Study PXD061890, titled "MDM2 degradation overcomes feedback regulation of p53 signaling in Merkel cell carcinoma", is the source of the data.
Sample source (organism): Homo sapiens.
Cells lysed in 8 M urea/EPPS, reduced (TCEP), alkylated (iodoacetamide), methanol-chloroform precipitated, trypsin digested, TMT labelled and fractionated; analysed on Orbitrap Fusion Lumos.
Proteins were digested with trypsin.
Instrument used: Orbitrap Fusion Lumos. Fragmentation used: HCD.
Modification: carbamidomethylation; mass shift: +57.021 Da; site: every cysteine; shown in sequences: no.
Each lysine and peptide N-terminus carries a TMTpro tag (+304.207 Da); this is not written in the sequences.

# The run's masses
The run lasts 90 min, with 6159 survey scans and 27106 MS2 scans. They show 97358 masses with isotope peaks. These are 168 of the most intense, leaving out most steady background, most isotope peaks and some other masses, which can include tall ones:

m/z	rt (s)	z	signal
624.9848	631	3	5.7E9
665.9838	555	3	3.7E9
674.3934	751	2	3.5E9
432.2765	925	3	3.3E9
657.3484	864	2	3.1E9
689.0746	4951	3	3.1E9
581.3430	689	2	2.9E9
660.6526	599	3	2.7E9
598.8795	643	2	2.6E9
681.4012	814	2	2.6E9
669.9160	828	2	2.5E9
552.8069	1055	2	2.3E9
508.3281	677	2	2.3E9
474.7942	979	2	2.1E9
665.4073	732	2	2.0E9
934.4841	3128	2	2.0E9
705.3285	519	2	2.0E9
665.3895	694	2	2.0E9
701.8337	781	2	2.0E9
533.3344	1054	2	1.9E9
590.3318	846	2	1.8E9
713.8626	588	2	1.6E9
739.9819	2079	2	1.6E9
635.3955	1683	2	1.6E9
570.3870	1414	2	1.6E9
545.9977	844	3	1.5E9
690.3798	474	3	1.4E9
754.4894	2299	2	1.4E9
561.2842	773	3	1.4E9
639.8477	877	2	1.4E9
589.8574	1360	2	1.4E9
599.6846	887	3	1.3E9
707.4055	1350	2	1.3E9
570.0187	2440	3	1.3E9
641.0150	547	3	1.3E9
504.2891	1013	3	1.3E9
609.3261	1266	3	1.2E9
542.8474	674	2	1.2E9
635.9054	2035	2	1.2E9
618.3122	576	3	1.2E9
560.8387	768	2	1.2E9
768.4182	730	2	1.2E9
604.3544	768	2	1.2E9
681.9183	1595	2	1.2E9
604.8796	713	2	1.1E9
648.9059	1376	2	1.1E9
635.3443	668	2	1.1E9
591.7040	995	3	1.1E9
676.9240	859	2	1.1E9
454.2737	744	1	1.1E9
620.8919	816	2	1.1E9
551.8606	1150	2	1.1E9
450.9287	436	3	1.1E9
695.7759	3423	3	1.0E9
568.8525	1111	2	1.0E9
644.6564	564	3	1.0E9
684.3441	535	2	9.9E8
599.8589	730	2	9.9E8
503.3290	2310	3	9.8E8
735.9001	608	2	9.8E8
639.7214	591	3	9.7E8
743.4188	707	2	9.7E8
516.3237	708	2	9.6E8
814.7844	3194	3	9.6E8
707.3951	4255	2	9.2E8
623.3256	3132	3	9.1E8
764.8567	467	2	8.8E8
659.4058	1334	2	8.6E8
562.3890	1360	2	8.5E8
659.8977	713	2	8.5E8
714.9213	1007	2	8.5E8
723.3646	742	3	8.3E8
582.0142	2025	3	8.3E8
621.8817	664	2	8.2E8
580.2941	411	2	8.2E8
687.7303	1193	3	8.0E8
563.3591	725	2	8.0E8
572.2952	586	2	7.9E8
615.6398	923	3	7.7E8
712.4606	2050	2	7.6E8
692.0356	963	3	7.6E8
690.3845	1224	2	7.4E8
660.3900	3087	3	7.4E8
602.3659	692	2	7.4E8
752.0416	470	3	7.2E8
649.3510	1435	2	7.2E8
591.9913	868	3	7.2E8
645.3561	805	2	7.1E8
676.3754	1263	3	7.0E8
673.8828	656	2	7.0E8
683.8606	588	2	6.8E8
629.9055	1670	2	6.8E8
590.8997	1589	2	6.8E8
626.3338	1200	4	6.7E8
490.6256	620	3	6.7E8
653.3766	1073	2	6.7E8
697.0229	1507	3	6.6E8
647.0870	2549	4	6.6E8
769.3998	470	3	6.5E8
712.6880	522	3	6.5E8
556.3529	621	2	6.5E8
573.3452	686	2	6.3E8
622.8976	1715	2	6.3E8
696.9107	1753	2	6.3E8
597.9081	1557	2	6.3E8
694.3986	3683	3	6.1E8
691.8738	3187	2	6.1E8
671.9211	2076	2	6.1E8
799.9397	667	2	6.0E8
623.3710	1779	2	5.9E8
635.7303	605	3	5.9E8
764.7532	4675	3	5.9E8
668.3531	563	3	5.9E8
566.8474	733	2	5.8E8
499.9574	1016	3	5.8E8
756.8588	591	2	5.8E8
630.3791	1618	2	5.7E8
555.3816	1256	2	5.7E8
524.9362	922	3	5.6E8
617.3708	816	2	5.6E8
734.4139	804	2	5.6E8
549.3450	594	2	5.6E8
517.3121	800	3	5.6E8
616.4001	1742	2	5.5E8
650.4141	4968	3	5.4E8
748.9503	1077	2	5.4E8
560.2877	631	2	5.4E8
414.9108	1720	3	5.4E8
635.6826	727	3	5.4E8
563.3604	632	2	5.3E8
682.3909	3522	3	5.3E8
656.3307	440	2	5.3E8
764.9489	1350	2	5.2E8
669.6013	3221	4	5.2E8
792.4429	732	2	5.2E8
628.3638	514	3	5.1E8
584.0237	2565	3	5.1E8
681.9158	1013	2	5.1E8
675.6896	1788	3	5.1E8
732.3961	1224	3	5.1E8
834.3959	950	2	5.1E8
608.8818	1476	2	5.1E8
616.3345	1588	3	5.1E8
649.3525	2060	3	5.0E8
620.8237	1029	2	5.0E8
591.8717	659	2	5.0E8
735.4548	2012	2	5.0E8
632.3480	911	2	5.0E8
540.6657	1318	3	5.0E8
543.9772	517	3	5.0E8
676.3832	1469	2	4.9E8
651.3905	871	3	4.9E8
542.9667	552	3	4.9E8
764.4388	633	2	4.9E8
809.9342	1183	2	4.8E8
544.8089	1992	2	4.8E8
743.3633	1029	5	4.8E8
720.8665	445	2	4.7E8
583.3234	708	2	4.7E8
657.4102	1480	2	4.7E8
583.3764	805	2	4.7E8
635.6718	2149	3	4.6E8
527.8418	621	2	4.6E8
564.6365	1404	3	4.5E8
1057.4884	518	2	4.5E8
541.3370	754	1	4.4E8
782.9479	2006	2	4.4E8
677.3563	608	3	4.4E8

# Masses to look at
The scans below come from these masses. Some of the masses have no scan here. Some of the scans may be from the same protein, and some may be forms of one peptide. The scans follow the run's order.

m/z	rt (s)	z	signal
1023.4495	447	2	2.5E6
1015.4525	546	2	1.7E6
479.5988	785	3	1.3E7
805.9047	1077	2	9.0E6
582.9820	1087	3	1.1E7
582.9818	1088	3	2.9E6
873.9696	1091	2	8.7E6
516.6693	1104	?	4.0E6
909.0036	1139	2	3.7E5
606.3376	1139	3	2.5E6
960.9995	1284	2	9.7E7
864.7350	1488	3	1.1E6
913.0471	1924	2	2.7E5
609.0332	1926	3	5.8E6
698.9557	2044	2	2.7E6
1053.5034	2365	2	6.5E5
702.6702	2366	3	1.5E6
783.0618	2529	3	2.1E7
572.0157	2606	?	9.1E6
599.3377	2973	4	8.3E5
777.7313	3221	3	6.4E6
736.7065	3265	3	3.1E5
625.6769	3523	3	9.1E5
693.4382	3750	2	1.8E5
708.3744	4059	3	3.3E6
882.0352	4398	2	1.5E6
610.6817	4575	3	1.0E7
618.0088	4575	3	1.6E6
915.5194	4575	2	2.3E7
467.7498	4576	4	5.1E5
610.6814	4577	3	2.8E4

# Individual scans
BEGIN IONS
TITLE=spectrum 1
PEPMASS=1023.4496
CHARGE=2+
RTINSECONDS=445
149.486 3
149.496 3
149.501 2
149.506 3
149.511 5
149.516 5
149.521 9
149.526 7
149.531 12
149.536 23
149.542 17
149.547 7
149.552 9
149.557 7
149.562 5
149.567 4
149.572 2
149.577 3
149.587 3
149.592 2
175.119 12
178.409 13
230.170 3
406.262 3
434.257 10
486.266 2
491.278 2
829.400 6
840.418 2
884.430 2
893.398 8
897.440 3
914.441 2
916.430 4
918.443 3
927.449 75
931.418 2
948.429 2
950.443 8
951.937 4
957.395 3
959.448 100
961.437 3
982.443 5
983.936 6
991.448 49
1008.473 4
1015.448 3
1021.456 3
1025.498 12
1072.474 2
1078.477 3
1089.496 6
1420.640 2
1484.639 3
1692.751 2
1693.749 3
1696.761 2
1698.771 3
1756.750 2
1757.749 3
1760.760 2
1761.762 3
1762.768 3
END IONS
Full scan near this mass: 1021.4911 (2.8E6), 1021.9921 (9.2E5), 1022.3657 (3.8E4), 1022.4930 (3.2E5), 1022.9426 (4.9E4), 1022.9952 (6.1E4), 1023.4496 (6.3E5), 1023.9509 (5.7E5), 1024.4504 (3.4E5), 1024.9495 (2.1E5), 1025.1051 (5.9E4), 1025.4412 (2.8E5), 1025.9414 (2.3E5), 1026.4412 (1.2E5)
Peak assignments: y1 +R = 175.119 | y8 = 961.437 | y9 +Q = 1089.496 | b1 +E = 434.257 | b2 +G = 491.278 | b6 = 957.395 | b13 = 1756.750 | y4-CH4SO = 486.266 | y7-CH4SO = 840.418 | y8-CH4SO = 897.440 | y9-CH4SO = 1025.498 | y9-NH3 = 1072.474 | b13-CH4SO = 1692.751 | a1 = 406.262 | precursor-CH4SO++ = 991.448 | b13-CH4SO isotope = 1693.749 | b13 isotope = 1757.749
Call: EGMGM[Dioxidation]DQGPQEM[Oxidation]IDR (25%); alternatively EGM[Dioxidation]GMDQGPQEM[Oxidation]IDR (15%)
The site of the modification is ambiguous.
Protein: MAP kinase-activating death domain protein (MADD, Q8WXG6), if the peptide is right

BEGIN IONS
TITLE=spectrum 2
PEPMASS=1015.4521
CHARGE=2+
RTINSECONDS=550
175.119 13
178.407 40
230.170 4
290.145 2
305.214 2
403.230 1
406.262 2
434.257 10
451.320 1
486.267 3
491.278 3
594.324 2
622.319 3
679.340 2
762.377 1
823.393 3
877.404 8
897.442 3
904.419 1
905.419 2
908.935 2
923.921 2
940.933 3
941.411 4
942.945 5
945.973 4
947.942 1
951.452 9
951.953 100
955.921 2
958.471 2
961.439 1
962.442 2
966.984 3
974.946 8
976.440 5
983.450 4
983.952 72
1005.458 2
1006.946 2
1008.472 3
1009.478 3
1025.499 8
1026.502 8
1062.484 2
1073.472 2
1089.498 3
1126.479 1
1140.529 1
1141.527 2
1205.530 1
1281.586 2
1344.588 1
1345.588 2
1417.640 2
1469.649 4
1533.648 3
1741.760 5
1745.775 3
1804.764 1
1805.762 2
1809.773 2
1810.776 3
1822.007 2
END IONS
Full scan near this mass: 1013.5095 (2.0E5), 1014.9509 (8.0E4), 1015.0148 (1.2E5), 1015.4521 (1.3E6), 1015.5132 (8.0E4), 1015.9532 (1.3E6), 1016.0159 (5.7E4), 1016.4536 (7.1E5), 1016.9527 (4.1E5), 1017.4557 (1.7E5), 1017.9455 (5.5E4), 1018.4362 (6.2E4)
Peak assignments: y1 +R = 175.119 | y2 +D = 290.145 | y3 +I = 403.230 | y7 = 904.419 | y8 +G = 961.439 | y9 +Q = 1089.498 | b1 +E = 434.257 | b2 +G = 491.278 | b3 +M = 622.319 | b4 +G = 679.340 | b8 = 1126.479 | y4-CH4SO = 486.267 | y8-CH4SO = 897.442 | y9-CH4SO = 1025.499 | y10-CH4SO = 1140.529 | y12-CH4SO = 1344.588 | b5-CH4SO = 762.377 | b6-CH4SO = 877.404 | b7-CH4SO = 1005.458 | b8-CH4SO = 1062.484 | b9-H2O = 1205.530 | a1 = 406.262 | a3 = 594.324 | precursor-CH4SO++ = 983.450 | precursor-NH3++ = 1006.946 | whole tag = 305.214 | y9-CH4SO isotope = 1026.502 | y10-CH4SO isotope = 1141.527 | y12-CH4SO isotope = 1345.588
Call: EGMGM[Oxidation]DQGPQEM[Oxidation]IDR (90%)
Protein: MAP kinase-activating death domain protein (MADD, Q8WXG6)

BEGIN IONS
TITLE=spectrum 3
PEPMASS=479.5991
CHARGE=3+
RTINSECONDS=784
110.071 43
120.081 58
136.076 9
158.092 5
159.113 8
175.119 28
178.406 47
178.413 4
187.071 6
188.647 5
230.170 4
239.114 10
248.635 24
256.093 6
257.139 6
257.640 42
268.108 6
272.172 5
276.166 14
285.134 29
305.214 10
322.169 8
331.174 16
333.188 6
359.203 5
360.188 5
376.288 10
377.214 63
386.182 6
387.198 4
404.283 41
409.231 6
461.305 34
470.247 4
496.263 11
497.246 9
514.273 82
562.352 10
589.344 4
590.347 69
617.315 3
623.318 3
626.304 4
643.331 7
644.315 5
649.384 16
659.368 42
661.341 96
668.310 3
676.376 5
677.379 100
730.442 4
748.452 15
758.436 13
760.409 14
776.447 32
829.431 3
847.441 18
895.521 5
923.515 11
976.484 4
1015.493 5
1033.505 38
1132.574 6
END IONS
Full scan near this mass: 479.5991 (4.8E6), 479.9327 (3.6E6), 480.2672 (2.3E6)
Peak assignments: y1 +R = 175.119 | y2 +T = 276.166 | y3 +T = 377.214 | y4 +H = 514.273 | y4++ = 257.640 | y5 +F = 661.341 | y5++ = 331.174 | y6 +V = 760.409 | y7 +S = 847.441 | y8 +E = 976.484 | y9 +G = 1033.505 | b1 +V = 404.283 | b2 +G = 461.305 | b3 +E = 590.347 | b4 +S = 677.379 | b5 +V = 776.447 | b6 +F = 923.515 | y1-NH3 = 158.092 | y3-H2O = 359.203 | y3-NH3 = 360.188 | y4-H2O = 496.263 | y4-NH3 = 497.246 | y4-H2O++ = 248.635 | y5-H2O = 643.331 | y5-NH3 = 644.315 | y5-H2O++ = 322.169 | y7-H2O = 829.431 | y9-H2O = 1015.493 | b4-H2O = 659.368 | b5-H2O = 758.436 | a1 = 376.288 | a3 = 562.352 | a4 = 649.384 | a5 = 748.452 | a6 = 895.521 | GE internal = 187.071 | HT internal = 239.114 | FH-CO internal = 257.139 | FH internal = 285.134 | FHT internal = 386.182 | imm. H = 110.071 | imm. F = 120.081 | whole tag = 305.214
Call: VGESVFHTTR (99%)
Protein: NADH dehydrogenase [ubiquinone] 1 alpha subcomplex subunit 13 (NDUFA13, Q9P0J0)

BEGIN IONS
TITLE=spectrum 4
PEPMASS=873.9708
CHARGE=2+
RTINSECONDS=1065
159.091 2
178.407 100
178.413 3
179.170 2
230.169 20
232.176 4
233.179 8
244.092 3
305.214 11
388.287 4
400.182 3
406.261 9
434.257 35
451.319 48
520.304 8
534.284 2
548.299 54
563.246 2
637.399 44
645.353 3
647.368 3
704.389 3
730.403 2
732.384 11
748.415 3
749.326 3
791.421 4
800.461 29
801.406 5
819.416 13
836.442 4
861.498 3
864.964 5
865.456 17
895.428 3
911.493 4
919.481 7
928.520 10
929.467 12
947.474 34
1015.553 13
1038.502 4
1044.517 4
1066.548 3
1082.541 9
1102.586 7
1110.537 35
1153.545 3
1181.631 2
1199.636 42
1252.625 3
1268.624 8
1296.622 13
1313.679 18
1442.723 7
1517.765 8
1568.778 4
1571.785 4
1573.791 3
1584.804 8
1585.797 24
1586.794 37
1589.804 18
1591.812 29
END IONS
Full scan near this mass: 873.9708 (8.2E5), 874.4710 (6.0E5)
Peak assignments: y1 +K = 451.319 | y2 +W = 637.399 | y3 +Y = 800.461 | y4 +Q = 928.520 | y5 +S = 1015.553 | y6 +S = 1102.586 | y7 +P = 1199.636 | y8 +N = 1313.679 | b1 +E = 434.257 | b2 +N = 548.299 | b3 +P = 645.353 | b4 +S = 732.384 | b5 +S = 819.416 | b6 +Q = 947.474 | b7 +Y = 1110.537 | b8 +W = 1296.622 | y4-NH3 = 911.493 | y7-H2O = 1181.631 | b5-H2O = 801.406 | b6-H2O = 929.467 | a1 = 406.261 | a2 = 520.304 | a4 = 704.389 | a5 = 791.421 | a6 = 919.481 | a7 = 1082.541 | a8 = 1268.624 | precursor-H2O++ = 864.964 | precursor-NH3++ = 865.456 | PSSQ internal = 400.182 | PSSQY internal = 563.246 | PSSQYW internal = 749.326 | imm. W = 159.091 | whole tag = 305.214
Call: ENPSSQYWK (99%)
Protein: Geminin (GMNN, O75496)

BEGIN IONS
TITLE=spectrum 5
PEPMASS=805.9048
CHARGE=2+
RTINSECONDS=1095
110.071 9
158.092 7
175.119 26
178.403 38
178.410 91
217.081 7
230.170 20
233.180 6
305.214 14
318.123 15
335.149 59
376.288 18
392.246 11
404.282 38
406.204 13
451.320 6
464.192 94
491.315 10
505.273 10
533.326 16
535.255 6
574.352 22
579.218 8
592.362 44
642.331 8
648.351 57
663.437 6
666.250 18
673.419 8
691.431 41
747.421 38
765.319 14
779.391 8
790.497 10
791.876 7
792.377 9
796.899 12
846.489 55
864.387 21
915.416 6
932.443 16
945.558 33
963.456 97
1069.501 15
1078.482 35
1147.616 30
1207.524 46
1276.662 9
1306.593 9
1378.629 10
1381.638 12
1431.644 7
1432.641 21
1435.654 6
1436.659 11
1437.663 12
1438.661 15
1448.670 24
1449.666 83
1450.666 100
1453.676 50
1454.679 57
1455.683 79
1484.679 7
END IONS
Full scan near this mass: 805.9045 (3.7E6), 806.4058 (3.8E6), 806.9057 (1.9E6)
Peak assignments: y1 +R = 175.119 | y2 +C = 335.149 | y3 +E = 464.192 | y4 +D = 579.218 | y5 +S = 666.250 | y6 +V = 765.319 | y7 +V = 864.387 | y8 +V = 963.456 | y9 +D = 1078.482 | y10 +E = 1207.524 | b1 +V = 404.282 | b2 +E = 533.326 | b3 +D = 648.351 | b4 +V = 747.421 | b5 +V = 846.489 | b6 +V = 945.558 | b8 +SD = 1147.616 | b9 +E = 1276.662 | y1-NH3 = 158.092 | y2-NH3 = 318.123 | a1 = 376.288 | precursor-H2O++ = 796.899 | whole tag = 305.214
Call: VEDVVVSDECR (99%)
Protein: Glucosamine 6-phosphate N-acetyltransferase (GNPNAT1, Q96EK6)

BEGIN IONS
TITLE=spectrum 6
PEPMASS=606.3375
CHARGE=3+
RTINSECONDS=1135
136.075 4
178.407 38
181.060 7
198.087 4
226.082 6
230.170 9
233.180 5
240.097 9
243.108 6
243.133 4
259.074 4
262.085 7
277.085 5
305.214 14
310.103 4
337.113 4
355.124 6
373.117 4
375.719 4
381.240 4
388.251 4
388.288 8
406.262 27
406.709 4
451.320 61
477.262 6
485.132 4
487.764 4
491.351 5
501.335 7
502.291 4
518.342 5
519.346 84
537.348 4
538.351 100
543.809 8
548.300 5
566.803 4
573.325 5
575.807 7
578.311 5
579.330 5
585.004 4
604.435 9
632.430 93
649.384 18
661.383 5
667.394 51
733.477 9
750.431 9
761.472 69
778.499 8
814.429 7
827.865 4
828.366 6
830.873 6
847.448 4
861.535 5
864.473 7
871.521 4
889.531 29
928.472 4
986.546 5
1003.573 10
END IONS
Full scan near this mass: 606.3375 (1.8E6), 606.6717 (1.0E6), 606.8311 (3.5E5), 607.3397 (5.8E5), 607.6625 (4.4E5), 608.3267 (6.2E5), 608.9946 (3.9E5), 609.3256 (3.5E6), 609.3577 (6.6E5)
Peak assignments: y1 +K = 451.320 | y2 +S = 538.351 | y3 +E = 667.394 | y4 +M[Oxidation] = 814.429 | y5 +N = 928.472 | b1 +T = 406.262 | b2 +L = 519.346 | b3 +L = 632.430 | b4 +E = 761.472 | b5 +Q = 889.531 | b6 +N = 1003.573 | y3-H2O = 649.384 | y4-CH4SO = 750.431 | y5-CH4SO = 864.473 | b2-H2O = 501.335 | b5-H2O = 871.521 | b6-NH3 = 986.546 | a2 = 491.351 | a3 = 604.435 | a4 = 733.477 | a5 = 861.535 | precursor-CH4SO+++ = 585.004 | QN internal = 243.108 | LE internal = 243.133 | M[Oxidation]E-H2O internal = 259.074 | NM[Oxidation] internal = 262.085 | M[Oxidation]E internal = 277.085 | whole tag = 305.214
Call: TLLEQNM[Oxidation]ESK (99%)
Protein: Girdin (CCDC88A, Q3V6T2)

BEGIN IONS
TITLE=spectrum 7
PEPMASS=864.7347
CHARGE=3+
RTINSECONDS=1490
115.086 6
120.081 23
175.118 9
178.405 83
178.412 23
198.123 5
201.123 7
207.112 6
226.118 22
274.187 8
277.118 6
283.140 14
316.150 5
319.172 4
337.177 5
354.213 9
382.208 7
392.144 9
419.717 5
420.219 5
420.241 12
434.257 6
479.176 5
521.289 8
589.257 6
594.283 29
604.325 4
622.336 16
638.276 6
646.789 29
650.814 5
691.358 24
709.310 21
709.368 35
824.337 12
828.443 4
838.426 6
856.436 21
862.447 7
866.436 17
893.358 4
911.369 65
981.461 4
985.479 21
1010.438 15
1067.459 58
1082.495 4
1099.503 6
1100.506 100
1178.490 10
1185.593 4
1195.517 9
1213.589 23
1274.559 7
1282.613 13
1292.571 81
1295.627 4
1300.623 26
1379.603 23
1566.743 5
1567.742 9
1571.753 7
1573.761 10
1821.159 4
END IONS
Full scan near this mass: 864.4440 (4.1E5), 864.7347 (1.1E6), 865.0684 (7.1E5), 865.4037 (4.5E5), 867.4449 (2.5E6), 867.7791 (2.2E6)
Peak assignments: y1 +R = 175.118 | y3 +GS = 319.172 | y4 +T = 420.219 | y6 +SS = 594.283 | y7 +D = 709.310 | y8 +D = 824.337 | y9 +S = 911.369 | y10 +V = 1010.438 | y11 +G = 1067.459 | y12 +Q = 1195.517 | y13 +P = 1292.571 | y13++ = 646.789 | y14 +S = 1379.603 | b1 +D = 420.241 | b2 +T = 521.289 | b3 +T = 622.336 | b4 +S = 709.368 | b5 +F = 856.436 | b6 +E = 985.479 | b7 +D = 1100.506 | b8 +I = 1213.589 | b9 +S = 1300.623 | y9-H2O = 893.358 | y12-NH3 = 1178.490 | y12-H2O++ = 589.257 | y13-H2O = 1274.559 | y13-NH3++ = 638.276 | b3-H2O = 604.325 | b4-H2O = 691.358 | b5-H2O = 838.426 | b7-H2O = 1082.495 | b9-H2O = 1282.613 | a5 = 828.443 | a8 = 1185.593 | PQ-CO internal = 198.123 | IS internal = 201.123 | PQ internal = 226.118 | FE internal = 277.118 | PQG internal = 283.140 | DIS internal = 316.150 | PQGV internal = 382.208 | FED internal = 392.144 | SFED internal = 479.176 | imm. F = 120.081
Call: DTTSFEDISPQGVSDDSSTGSR (99%)
Protein: Girdin (CCDC88A, Q3V6T2)

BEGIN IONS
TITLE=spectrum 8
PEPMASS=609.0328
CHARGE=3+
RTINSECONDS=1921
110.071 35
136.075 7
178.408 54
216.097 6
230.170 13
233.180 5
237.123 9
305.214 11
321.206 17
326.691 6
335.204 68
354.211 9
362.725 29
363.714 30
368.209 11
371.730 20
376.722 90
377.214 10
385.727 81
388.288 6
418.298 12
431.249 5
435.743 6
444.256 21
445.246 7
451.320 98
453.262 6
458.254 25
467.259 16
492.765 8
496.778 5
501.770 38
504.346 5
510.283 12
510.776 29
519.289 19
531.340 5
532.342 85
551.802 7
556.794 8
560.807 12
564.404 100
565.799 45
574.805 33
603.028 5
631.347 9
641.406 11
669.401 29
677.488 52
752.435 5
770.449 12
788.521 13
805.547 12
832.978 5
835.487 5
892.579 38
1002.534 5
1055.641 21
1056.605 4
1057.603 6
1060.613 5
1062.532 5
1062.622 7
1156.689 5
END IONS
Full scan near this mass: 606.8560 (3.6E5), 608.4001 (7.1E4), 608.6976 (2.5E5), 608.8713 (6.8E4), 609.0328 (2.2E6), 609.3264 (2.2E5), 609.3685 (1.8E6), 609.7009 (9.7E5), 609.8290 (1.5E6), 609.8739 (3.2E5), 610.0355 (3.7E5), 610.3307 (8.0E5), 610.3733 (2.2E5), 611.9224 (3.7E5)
Peak assignments: y1 +K = 451.320 | y2 +L = 564.404 | y3 +L = 677.488 | y4 +Q = 805.547 | y5 +S = 892.579 | y6 +Y = 1055.641 | y7 +T = 1156.689 | b1 +L = 418.298 | b2 +N = 532.342 | b3 +H = 669.401 | b3++ = 335.204 | b4 +T = 770.449 | b4++ = 385.727 | b5++ +Y = 467.259 | b6++ +S = 510.776 | b7++ +Q = 574.805 | b8++ +L = 631.347 | y4-NH3 = 788.521 | b3-NH3++ = 326.691 | b4-H2O = 752.435 | b4-H2O++ = 376.722 | b4-NH3++ = 377.214 | b5-H2O++ = 458.254 | b6-H2O = 1002.534 | b6-H2O++ = 501.770 | b7-H2O++ = 565.799 | a2 = 504.346 | a3 = 641.406 | precursor-H2O+++ = 603.028 | SQ internal = 216.097 | imm. H = 110.071 | imm. Y = 136.075 | whole tag = 305.214
Call: LNHTYSQLLK (99%)
Protein: Girdin (CCDC88A, Q3V6T2)

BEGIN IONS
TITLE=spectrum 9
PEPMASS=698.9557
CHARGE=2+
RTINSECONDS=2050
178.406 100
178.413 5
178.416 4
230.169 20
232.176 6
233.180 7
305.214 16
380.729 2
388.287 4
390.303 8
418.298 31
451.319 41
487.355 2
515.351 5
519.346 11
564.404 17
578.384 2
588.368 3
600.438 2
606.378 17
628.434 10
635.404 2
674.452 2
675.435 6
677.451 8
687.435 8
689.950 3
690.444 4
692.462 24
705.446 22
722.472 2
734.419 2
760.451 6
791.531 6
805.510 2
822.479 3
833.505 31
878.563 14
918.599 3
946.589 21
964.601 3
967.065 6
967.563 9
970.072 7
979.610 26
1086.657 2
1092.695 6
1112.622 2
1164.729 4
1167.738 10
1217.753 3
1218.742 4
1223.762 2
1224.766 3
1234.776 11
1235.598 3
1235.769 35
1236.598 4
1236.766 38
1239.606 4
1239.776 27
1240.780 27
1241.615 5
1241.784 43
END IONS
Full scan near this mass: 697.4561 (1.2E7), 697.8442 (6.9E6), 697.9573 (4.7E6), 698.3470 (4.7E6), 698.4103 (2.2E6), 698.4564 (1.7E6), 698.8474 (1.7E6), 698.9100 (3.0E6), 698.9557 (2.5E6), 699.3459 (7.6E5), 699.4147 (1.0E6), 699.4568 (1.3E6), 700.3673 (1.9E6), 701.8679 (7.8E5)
Peak assignments: y1 +K = 451.319 | y2 +I = 564.404 | y3 +Q = 692.462 | y4 +V = 791.531 | y5 +S = 878.563 | y6 +T = 979.610 | b1 +L = 418.298 | b2 +T = 519.346 | b3 +S = 606.378 | b4 +V = 705.446 | b5 +Q = 833.505 | b6 +I = 946.589 | y3-H2O = 674.452 | y3-NH3 = 675.435 | b3-H2O = 588.368 | b4-H2O = 687.435 | a1 = 390.303 | a3 = 578.384 | a4 = 677.451 | a5 = 805.510 | a6 = 918.599 | precursor-H2O++ = 689.950 | precursor-NH3++ = 690.444 | whole tag = 305.214
Call: LTSVQIK (99%)
Protein: Girdin (CCDC88A, Q3V6T2)

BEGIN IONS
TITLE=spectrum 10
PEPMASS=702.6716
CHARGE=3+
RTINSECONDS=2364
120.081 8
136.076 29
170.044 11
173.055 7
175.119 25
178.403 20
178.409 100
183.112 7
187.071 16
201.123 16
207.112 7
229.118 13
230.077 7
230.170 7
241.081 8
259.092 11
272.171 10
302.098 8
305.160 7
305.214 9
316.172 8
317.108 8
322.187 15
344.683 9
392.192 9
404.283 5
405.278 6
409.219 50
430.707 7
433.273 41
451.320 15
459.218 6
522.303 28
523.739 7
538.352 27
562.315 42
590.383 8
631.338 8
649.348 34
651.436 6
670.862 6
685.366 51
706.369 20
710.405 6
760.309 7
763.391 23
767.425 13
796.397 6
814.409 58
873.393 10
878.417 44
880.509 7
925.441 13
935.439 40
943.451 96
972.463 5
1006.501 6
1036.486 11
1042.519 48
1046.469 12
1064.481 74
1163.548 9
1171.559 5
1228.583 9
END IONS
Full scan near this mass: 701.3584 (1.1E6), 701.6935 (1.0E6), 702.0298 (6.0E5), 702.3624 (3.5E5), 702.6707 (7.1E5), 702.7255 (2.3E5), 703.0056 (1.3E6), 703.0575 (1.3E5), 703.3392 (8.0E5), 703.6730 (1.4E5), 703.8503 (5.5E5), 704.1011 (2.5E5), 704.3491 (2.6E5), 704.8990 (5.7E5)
Peak assignments: y1 +R = 175.119 | y2 +F = 322.187 | y3 +S = 409.219 | y4 +L = 522.303 | y5 +Y = 685.366 | y6 +E = 814.409 | y7 +E = 943.451 | y8 +V = 1042.519 | y9 +E = 1171.559 | y10 +G = 1228.583 | b1 +Q = 433.273 | b2 +E = 562.315 | b3 +S = 649.348 | b4 +G = 706.369 | b5 +G = 763.391 | b6 +D = 878.417 | b7 +G = 935.439 | b8 +E = 1064.481 | b9 +V = 1163.548 | y2-NH3 = 305.160 | y3-NH3 = 392.192 | y6-H2O = 796.397 | y7-H2O = 925.441 | b3-H2O = 631.338 | b8-H2O = 1046.469 | a1 = 405.278 | a8 = 1036.486 | GD internal = 173.055 | LS-H2O internal = 183.112 | GE internal = 187.071 | LS internal = 201.123 | EV internal = 229.118 | GGD internal = 230.077 | EE-H2O internal = 241.081 | EE internal = 259.092 | DGE internal = 302.098 | SGGD internal = 317.108 | imm. F = 120.081 | imm. Y = 136.076 | whole tag = 305.214
Call: QESGGDGEVEEYLSFR (99%)
Protein: DNA excision repair protein ERCC-6 (ERCC6, Q03468)

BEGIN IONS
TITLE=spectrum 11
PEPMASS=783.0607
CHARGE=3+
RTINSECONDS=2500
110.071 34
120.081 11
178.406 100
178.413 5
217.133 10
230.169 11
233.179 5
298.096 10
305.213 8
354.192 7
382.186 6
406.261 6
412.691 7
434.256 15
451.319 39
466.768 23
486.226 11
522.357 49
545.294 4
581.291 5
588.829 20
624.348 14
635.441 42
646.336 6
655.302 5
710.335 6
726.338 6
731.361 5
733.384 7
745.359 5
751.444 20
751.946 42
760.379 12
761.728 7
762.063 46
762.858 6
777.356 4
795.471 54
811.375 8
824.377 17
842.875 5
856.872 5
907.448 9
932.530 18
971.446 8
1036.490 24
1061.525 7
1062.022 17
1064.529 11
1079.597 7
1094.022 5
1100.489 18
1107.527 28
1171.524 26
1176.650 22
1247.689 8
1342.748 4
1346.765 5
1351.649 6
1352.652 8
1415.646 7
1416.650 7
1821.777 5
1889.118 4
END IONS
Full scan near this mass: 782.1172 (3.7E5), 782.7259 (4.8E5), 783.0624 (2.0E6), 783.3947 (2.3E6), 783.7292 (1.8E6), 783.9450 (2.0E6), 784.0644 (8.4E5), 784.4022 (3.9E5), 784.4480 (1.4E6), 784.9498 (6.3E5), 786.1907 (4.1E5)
Peak assignments: y1 +K = 451.319 | y2 +A = 522.357 | y3 +L = 635.441 | y4 +C = 795.471 | y5 +H = 932.530 | y5++ = 466.768 | y6 +F = 1079.597 | y7 +P = 1176.650 | y7++ = 588.829 | y8 +A = 1247.689 | y8++ = 624.348 | b1 +E = 434.256 | b2 +M[Oxidation] = 581.291 | b3 +E = 710.335 | b4 +N = 824.377 | b5 +F = 971.446 | b6 +E = 1100.489 | b7 +A = 1171.524 | b9 +PF = 1415.646 | b11++ +HC = 856.872 | b3-CH4SO = 646.336 | b4-CH4SO = 760.379 | b5-CH4SO = 907.448 | b6-CH4SO = 1036.490 | b7-CH4SO = 1107.527 | b9-CH4SO = 1351.649 | a1 = 406.261 | precursor-CH4SO+++ = 761.728 | HC internal = 298.096 | PFH internal = 382.186 | PFHCL internal = 655.302 | PFHCLA internal = 726.338 | imm. H = 110.071 | imm. F = 120.081 | whole tag = 305.213 | b9-CH4SO isotope = 1352.652 | b9 isotope = 1416.650
Call: EM[Oxidation]ENFEAPFHCLAK (99%)
Protein: Intraflagellar transport protein 27 homolog (IFT27, Q9BW83)

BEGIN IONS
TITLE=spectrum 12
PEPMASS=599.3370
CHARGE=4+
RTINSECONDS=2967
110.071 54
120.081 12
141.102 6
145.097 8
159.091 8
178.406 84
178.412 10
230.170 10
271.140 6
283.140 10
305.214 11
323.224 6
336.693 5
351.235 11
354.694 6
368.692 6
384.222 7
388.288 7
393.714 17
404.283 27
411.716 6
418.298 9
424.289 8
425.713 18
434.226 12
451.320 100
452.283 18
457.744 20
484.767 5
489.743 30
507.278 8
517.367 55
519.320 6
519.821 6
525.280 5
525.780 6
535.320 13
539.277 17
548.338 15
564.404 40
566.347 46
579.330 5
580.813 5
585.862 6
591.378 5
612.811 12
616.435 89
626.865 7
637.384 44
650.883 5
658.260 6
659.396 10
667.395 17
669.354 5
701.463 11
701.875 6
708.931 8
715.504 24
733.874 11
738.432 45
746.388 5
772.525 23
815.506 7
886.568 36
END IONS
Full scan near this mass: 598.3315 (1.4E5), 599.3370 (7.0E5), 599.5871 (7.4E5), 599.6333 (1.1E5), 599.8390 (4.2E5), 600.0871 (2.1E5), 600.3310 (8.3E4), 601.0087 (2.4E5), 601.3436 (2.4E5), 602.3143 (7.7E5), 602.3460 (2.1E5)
Peak assignments: y1 +K = 451.320 | y2 +I = 564.404 | y3 +H = 701.463 | y3++ = 351.235 | y4 +N = 815.506 | y7++ +IEL = 585.862 | y8++ +F = 659.396 | y9++ +V = 708.931 | b1 +F = 452.283 | b3++ +M[Oxidation]H = 368.692 | b4++ +N = 425.713 | b5++ +Q = 489.743 | b6++ +V = 539.277 | b7++ +F = 612.811 | b8++ +I = 669.354 | b9++ +E = 733.874 | y8-NH3++ = 650.883 | b2-CH4SO = 535.320 | a1 = 424.289 | imm. H = 110.071 | imm. F = 120.081 | whole tag = 305.214
Call: FM[Oxidation]HNQVFIELNHIK (99%)
Protein: MAP kinase-activating death domain protein (MADD, Q8WXG6)

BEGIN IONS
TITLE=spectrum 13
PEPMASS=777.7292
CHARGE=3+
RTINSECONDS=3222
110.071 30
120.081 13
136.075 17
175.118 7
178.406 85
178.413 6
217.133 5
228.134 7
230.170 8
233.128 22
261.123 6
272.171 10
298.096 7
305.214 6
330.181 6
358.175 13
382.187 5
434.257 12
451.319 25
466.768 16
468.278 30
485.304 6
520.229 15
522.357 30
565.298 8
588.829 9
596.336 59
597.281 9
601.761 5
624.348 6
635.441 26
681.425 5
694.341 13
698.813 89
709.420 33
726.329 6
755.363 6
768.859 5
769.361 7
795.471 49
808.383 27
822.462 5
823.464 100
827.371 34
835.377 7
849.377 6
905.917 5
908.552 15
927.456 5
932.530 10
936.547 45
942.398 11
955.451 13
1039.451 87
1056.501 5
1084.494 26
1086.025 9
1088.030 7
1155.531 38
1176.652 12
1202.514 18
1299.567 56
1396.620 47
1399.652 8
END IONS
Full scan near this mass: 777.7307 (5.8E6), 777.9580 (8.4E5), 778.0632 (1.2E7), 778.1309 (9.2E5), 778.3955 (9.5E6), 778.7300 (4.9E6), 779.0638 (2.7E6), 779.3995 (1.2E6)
Compared with scan 11, the neutral mass is about 15.99 Da lighter. The peaks in common include scan 11's y2, y3, y4, y5, y5++, y7, y7++ and y8++. Moved by the same mass: that scan's b2 to 565.298, b3 to 694.341, b4 to 808.383, b5 to 955.451, b6 to 1084.494.
Peak assignments: y1 +K = 451.319 | y2 +A = 522.357 | y3 +L = 635.441 | y4 +C = 795.471 | y5 +H = 932.530 | y5++ = 466.768 | y7 +PF = 1176.652 | y7++ = 588.829 | y8++ +A = 624.348 | b1 +E = 434.257 | b2 +M = 565.298 | b3 +E = 694.341 | b4 +N = 808.383 | b5 +F = 955.451 | b6 +E = 1084.494 | b7 +A = 1155.531 | b9 +PF = 1399.652 | b10++ +H = 768.859 | a5 = 927.456 | a6 = 1056.501 | PFH internal = 382.187 | imm. H = 110.071 | imm. F = 120.081 | whole tag = 305.214 | b10++ isotope = 769.361
Call: EMENFEAPFHCLAK (99%)
Protein: Intraflagellar transport protein 27 homolog (IFT27, Q9BW83)

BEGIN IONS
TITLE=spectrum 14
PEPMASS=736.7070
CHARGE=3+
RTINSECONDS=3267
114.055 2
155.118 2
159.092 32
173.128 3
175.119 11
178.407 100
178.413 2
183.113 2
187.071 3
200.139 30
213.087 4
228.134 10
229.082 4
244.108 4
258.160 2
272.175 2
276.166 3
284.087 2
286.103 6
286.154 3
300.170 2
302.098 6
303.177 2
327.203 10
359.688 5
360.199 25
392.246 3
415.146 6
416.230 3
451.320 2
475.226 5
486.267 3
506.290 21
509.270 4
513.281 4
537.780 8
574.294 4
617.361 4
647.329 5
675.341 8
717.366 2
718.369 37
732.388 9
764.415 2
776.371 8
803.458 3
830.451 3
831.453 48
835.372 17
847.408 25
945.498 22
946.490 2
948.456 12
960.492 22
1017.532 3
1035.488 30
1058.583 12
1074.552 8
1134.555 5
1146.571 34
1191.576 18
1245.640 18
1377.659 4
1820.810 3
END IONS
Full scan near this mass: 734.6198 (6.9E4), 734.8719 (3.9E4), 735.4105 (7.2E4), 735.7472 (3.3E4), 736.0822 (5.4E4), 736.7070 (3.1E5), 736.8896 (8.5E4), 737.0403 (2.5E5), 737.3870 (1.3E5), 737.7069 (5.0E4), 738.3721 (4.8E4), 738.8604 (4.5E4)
Peak assignments: y1 +R = 175.119 | y2 +Q = 303.177 | y3 +G = 360.199 | y4 +D = 475.226 | y5 +V = 574.294 | y6 +T = 675.341 | y7 +C = 835.372 | y8 +L = 948.456 | y9 +S = 1035.488 | y10 +V = 1134.555 | y11 +G = 1191.576 | y12 +W = 1377.659 | b1 +S = 392.246 | b2 +N = 506.290 | b4 +PD = 718.369 | b5 +L = 831.453 | b6 +W = 1017.532 | b7 +G = 1074.552 | y2-NH3 = 286.154 | a5 = 803.458 | PD internal = 213.087 | WG internal = 244.108 | LW-CO internal = 272.175 | LW internal = 300.170 | imm. W = 159.092
Call: SNPDLWGVSLCTVDGQR (99%)
Protein: Glutaminase liver isoform, mitochondrial (GLS2, Q9UI32)

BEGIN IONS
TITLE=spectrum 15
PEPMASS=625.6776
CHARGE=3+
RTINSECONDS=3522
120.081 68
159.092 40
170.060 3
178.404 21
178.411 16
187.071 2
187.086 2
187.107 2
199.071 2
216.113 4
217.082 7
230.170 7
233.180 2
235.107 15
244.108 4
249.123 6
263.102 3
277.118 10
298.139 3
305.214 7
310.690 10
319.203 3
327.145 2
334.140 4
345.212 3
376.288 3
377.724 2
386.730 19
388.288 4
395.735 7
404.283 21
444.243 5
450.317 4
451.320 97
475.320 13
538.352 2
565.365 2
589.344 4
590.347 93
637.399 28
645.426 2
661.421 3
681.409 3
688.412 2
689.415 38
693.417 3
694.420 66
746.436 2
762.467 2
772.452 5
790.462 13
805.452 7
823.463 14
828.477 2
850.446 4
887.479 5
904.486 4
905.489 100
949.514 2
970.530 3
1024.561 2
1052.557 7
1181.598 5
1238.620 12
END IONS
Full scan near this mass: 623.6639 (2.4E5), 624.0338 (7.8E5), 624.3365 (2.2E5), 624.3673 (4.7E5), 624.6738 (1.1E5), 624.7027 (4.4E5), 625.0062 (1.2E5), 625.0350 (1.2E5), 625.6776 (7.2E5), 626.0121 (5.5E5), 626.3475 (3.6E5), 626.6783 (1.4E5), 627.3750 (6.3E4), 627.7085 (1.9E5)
Peak assignments: y1 +K = 451.320 | y2 +W = 637.399 | y2++ = 319.203 | y3 +G = 694.420 | y4 +E = 823.463 | y5 +F = 970.530 | b1 +V = 404.283 | b2 +A = 475.320 | b3 +D = 590.347 | b4 +V = 689.415 | b5 +T = 790.462 | b6 +D = 905.489 | b7 +F = 1052.557 | b8 +E = 1181.598 | b9 +G = 1238.620 | y2-NH3++ = 310.690 | y4-H2O = 805.452 | b5-H2O = 772.452 | b6-H2O = 887.479 | a1 = 376.288 | a4 = 661.421 | a5 = 762.467 | a7 = 1024.561 | AD internal = 187.071 | TD-H2O internal = 199.071 | GW-CO internal = 216.113 | TD internal = 217.082 | DF-CO internal = 235.107 | GW internal = 244.108 | FE-CO internal = 249.123 | DF internal = 263.102 | FE internal = 277.118 | FEG internal = 334.140 | imm. F = 120.081 | imm. W = 159.092 | whole tag = 305.214
Call: VADVTDFEGWK (99%)
Protein: Galectin-3-binding protein (LGALS3BP, Q08380)

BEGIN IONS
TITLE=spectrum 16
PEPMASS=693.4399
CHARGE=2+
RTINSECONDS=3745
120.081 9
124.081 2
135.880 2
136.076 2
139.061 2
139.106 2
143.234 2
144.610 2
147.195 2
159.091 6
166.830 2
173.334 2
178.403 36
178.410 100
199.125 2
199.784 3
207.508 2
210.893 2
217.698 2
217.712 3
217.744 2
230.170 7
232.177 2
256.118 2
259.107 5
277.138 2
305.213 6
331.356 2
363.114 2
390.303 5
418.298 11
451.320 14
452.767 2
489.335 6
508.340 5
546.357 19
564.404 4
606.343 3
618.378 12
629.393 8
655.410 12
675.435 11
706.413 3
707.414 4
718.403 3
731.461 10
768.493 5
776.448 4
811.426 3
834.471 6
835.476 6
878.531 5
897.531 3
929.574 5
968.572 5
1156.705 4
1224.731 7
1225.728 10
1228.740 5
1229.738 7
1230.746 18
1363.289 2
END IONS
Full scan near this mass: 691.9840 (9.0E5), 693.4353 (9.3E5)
Peak assignments: y1 +K = 451.320 | y2 +G = 508.340 | y3 +F = 655.410 | y4 +I = 768.493 | y5 +E = 897.531 | y6 +A = 968.572 | b1 +L = 418.298 | b2 +A = 489.335 | b3 +E = 618.378 | b4 +I = 731.461 | b5 +F = 878.531 | a1 = 390.303 | imm. F = 120.081 | whole tag = 305.213
Call: LAEIFGK (55%); alternatively LAEFIGK (20%)
The peaks leave doubt about the order of one residue pair.

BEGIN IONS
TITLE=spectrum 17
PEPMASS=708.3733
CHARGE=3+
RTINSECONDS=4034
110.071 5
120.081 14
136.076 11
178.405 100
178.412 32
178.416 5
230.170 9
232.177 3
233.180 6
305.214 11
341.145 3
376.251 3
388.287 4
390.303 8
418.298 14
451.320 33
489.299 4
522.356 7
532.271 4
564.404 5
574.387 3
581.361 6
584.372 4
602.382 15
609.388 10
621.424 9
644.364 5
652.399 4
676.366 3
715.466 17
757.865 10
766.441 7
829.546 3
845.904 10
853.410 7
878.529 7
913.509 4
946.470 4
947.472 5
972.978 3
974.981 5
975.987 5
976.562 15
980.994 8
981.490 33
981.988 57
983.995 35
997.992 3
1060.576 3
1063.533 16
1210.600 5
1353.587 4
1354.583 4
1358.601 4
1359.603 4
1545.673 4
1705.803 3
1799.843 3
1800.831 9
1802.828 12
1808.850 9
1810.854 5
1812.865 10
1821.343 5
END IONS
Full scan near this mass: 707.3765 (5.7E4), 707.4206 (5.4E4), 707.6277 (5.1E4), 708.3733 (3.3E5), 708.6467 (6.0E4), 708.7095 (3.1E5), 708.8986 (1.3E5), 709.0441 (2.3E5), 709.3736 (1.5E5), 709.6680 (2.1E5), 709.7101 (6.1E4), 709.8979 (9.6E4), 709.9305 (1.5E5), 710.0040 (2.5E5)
Peak assignments: y1 +K = 451.320 | y3 +AS = 609.388 | y7 = 1063.533 | y7++ = 532.271 | y8 +F = 1210.600 | y12 = 1705.803 | y12++ = 853.410 | b1 +I = 418.298 | b2 +Y = 581.361 | b3 +A = 652.399 | b4 +N = 766.441 | b5 +F = 913.509 | b6 +F = 1060.576 | a1 = 390.303 | imm. F = 120.081 | imm. Y = 136.076 | whole tag = 305.214
Call: IYANFFPYGDASK with a sodium ion in place of a proton (+21.982 Da) (unlocalised) (90%)
Protein: Hippocalcin-like protein 1 (HPCAL1, P37235) (or a close relative)

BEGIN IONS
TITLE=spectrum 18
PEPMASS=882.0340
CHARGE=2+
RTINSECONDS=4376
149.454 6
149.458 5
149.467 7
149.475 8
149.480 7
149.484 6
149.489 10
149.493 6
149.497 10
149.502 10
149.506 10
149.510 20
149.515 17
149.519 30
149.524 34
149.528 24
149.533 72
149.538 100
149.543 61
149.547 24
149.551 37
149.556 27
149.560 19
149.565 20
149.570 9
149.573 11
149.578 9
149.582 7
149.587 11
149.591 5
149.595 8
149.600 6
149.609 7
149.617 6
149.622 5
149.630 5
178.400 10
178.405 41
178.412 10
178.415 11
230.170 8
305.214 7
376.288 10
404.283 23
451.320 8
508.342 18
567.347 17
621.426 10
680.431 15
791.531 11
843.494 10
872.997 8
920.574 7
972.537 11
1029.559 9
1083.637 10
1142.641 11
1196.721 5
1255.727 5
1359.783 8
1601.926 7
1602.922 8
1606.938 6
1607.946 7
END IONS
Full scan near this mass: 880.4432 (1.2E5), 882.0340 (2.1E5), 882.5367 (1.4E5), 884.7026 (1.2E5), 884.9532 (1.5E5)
Peak assignments: y1 +K = 451.320 | y2 +G = 508.342 | y3 +L = 621.426 | y5 +GL = 791.531 | y6 +E = 920.574 | y7 +Y = 1083.637 | y8 +L = 1196.721 | y9 +Y = 1359.783 | b1 +V = 404.283 | b2 +Y = 567.347 | b3 +L = 680.431 | b4 +Y = 843.494 | b5 +E = 972.537 | b6 +G = 1029.559 | b7 +L = 1142.641 | b8 +L = 1255.727 | a1 = 376.288 | whole tag = 305.214
Call: VYLYEGLLGK (99%)
Protein: a variant or close relative of MAP kinase-activating death domain protein (MADD, Q8WXG6)

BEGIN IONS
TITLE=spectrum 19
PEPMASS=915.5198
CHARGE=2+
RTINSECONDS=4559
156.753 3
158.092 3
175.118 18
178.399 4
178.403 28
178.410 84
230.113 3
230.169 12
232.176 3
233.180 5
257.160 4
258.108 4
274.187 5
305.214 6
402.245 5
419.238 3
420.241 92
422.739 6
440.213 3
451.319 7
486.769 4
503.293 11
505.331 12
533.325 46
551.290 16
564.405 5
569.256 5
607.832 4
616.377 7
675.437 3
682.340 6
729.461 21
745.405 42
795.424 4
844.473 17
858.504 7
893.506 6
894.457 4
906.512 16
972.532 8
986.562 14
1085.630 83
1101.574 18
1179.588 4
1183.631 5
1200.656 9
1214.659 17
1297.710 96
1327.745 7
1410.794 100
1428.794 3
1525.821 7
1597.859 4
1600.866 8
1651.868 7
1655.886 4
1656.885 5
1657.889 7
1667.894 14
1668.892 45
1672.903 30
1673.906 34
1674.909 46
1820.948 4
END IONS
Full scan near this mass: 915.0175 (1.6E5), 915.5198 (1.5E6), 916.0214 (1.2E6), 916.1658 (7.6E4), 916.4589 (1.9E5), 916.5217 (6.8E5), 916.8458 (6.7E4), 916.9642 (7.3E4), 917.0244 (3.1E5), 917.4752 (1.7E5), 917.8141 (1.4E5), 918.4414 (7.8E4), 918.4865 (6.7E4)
Peak assignments: y1 +R = 175.118 | y2 +V = 274.187 | y3 +Q = 402.245 | y4 +T = 503.293 | y5 +I = 616.377 | y6 +L = 729.461 | y7 +E = 858.504 | y8 +Q = 986.562 | y9 +V = 1085.630 | y10 +D = 1200.656 | y11 +P = 1297.710 | y12 +L = 1410.794 | b1 +D = 420.241 | b2 +L = 533.325 | b4 +PD = 745.405 | b5 +V = 844.473 | b6 +Q = 972.532 | b7 +E = 1101.574 | b8 +L = 1214.659 | b9 +I = 1327.745 | b10 +T = 1428.794 | y1-NH3 = 158.092 | y2-NH3 = 257.160 | y10-NH3 = 1183.631 | a2 = 505.331 | precursor-H2O++ = 906.512 | TQ internal = 230.113 | QE internal = 258.108 | PDVQ internal = 440.213 | PDVQE internal = 569.256 | PDVQEL internal = 682.340 | whole tag = 305.214
Call: DLPDVQELITQVR (99%)
Protein: Signal recognition particle subunit SRP68 (SRP68, Q9UHB9)

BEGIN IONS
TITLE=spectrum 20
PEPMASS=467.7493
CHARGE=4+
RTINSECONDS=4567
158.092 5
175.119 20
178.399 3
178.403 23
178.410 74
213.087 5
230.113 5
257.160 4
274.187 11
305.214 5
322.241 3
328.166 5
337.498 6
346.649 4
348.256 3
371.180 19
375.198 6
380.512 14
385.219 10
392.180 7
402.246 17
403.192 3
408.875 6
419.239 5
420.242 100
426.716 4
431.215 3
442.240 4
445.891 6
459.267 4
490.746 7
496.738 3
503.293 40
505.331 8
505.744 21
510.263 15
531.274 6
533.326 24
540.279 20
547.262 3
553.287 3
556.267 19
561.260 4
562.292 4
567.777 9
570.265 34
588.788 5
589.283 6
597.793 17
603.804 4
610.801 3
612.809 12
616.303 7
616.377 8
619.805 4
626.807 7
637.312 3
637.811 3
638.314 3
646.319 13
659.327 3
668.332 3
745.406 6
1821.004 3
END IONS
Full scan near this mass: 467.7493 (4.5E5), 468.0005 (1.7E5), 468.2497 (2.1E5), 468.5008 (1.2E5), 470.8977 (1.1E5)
Relative to scan 19, this peptide measures about 37.94 Da heavier. The peaks in common include that scan's b1, b2, b4, y1, y2, y3, y4 and y5.
Peak assignments: y1 +R = 175.119 | y2 +V = 274.187 | y3 +Q = 402.246 | y4 +T = 503.293 | y5 +I = 616.377 | y9++ = 562.292 | y10++ +D = 619.805 | y11++ +P = 668.332 | b1 +D = 420.242 | b2 +L = 533.326 | b4 +PD = 745.406 | y1-NH3 = 158.092 | y2-NH3 = 257.160 | y3-NH3 = 385.219 | y9-H2O++ = 553.287 | y10-H2O++ = 610.801 | y11-H2O++ = 659.327 | a2 = 505.331 | whole tag = 305.214
Call: DLPDVQELITQVR, carrying a calcium ion in place of two protons (+37.947 Da) at an undetermined site (90%)
Protein: Signal recognition particle subunit SRP68 (SRP68, Q9UHB9)

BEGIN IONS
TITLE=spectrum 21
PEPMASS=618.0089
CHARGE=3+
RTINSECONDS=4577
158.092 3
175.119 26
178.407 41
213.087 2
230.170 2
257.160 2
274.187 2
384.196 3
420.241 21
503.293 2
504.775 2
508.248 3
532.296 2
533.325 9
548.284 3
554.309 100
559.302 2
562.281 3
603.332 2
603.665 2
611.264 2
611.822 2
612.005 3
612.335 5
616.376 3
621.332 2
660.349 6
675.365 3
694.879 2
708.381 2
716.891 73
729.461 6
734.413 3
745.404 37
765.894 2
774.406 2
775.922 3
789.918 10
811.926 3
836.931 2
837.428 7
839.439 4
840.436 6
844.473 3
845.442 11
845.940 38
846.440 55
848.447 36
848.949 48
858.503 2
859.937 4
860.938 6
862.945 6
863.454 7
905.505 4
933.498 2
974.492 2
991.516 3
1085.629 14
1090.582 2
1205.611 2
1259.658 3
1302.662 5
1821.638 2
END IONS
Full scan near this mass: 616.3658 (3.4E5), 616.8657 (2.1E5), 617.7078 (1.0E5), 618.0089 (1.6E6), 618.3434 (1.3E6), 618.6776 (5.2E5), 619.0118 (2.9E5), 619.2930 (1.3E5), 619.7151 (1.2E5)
Relative to scan 19, this peptide measures about 21.98 Da heavier. Shared peaks include scan 19's b2, b4, b5, y1, y2, y4, y5 and y6.
Peak assignments: y1 +R = 175.119 | y2 +V = 274.187 | y4 +TQ = 503.293 | y5 +I = 616.376 | y6 +L = 729.461 | y8++ +QE[Cation:Na] = 504.775 | y9++ +V = 554.309 | y10++ +D = 611.822 | y11++ +P = 660.349 | y12++ +L = 716.891 | b1 +D = 420.241 | b2 +L = 533.325 | b4 +PD = 745.404 | b5 +V = 844.473 | y1-NH3 = 158.092 | y2-NH3 = 257.160 | y7-NH3 = 863.454 | y8-NH3 = 991.516 | y9-NH3 = 1090.582 | y10-NH3 = 1205.611 | y11-NH3 = 1302.662 | y12-NH3++ = 708.381 | precursor-H2O+++ = 612.005 | precursor-NH3+++ = 612.335 | PD internal = 213.087
Call: DLPDVQELITQVR and a sodium ion in place of a proton (+21.982 Da), position not fixed by the fragments (90%)
Protein: Signal recognition particle subunit SRP68 (SRP68, Q9UHB9)

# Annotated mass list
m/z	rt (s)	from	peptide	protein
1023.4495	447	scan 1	EGMGM[Dioxidation]DQGPQEM[Oxidation]IDR (only a guess)	MADD, if the peptide is right
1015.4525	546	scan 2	EGMGM[Oxidation]DQGPQEM[Oxidation]IDR	MADD
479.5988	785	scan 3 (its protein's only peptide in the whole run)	VGESVFHTTR	NDUFA13 (rests on one peptide)
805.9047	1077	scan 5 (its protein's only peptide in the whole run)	VEDVVVSDECR	GNPNAT1 (rests on one peptide)
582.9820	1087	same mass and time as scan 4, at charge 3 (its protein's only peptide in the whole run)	ENPSSQYWK	GMNN (rests on one peptide)
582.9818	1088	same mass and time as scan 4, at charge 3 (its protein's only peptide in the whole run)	ENPSSQYWK	GMNN (rests on one peptide)
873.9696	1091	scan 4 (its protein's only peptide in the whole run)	ENPSSQYWK	GMNN (rests on one peptide)
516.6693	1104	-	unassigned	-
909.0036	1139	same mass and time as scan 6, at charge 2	TLLEQNM[Oxidation]ESK	CCDC88A
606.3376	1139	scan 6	TLLEQNM[Oxidation]ESK	CCDC88A
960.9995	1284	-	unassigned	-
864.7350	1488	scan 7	DTTSFEDISPQGVSDDSSTGSR	CCDC88A
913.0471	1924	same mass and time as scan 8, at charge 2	LNHTYSQLLK	CCDC88A
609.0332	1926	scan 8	LNHTYSQLLK	CCDC88A
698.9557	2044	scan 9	LTSVQIK	CCDC88A
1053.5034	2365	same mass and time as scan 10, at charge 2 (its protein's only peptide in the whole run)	QESGGDGEVEEYLSFR	ERCC6 (rests on one peptide)
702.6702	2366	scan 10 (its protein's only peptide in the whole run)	QESGGDGEVEEYLSFR	ERCC6 (rests on one peptide)
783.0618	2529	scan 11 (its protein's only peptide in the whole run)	EM[Oxidation]ENFEAPFHCLAK	IFT27 (rests on one peptide)
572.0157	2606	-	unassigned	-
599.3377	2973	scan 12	FM[Oxidation]HNQVFIELNHIK	MADD
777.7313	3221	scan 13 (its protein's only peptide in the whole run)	EMENFEAPFHCLAK	IFT27 (rests on one peptide)
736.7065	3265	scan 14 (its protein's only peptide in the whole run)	SNPDLWGVSLCTVDGQR	GLS2 (rests on one peptide)
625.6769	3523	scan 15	VADVTDFEGWK	LGALS3BP
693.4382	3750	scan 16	LAEIFGK (uncertain)	-
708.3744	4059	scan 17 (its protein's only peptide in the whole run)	IYANFFPYGDASK + a sodium ion in place of a proton (+21.982 Da) (site open)	HPCAL1 (or a close relative) (rests on one peptide)
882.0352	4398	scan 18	VYLYEGLLGK	a variant or close relative of MADD
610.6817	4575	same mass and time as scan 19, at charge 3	DLPDVQELITQVR	SRP68
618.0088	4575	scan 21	DLPDVQELITQVR and a sodium ion in place of a proton (+21.982 Da), position not fixed by the fragments	SRP68
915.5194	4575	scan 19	DLPDVQELITQVR	SRP68
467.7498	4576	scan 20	DLPDVQELITQVR with a calcium ion in place of two protons (+37.947 Da) (unlocalised)	SRP68
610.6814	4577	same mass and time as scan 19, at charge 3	DLPDVQELITQVR	SRP68

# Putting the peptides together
- Scans 2, 12 and 18: 3 peptides of MAP kinase-activating death domain protein (MADD, Q8WXG6) or of its close relatives. Scan 1 may belong here too.
- Scans 6, 7, 8 and 9: 4 peptides of Girdin (CCDC88A, Q3V6T2). These scans cover residues 1250-1259, 1340-1349, 1558-1579 and 1693-1699 of its 1871 residues.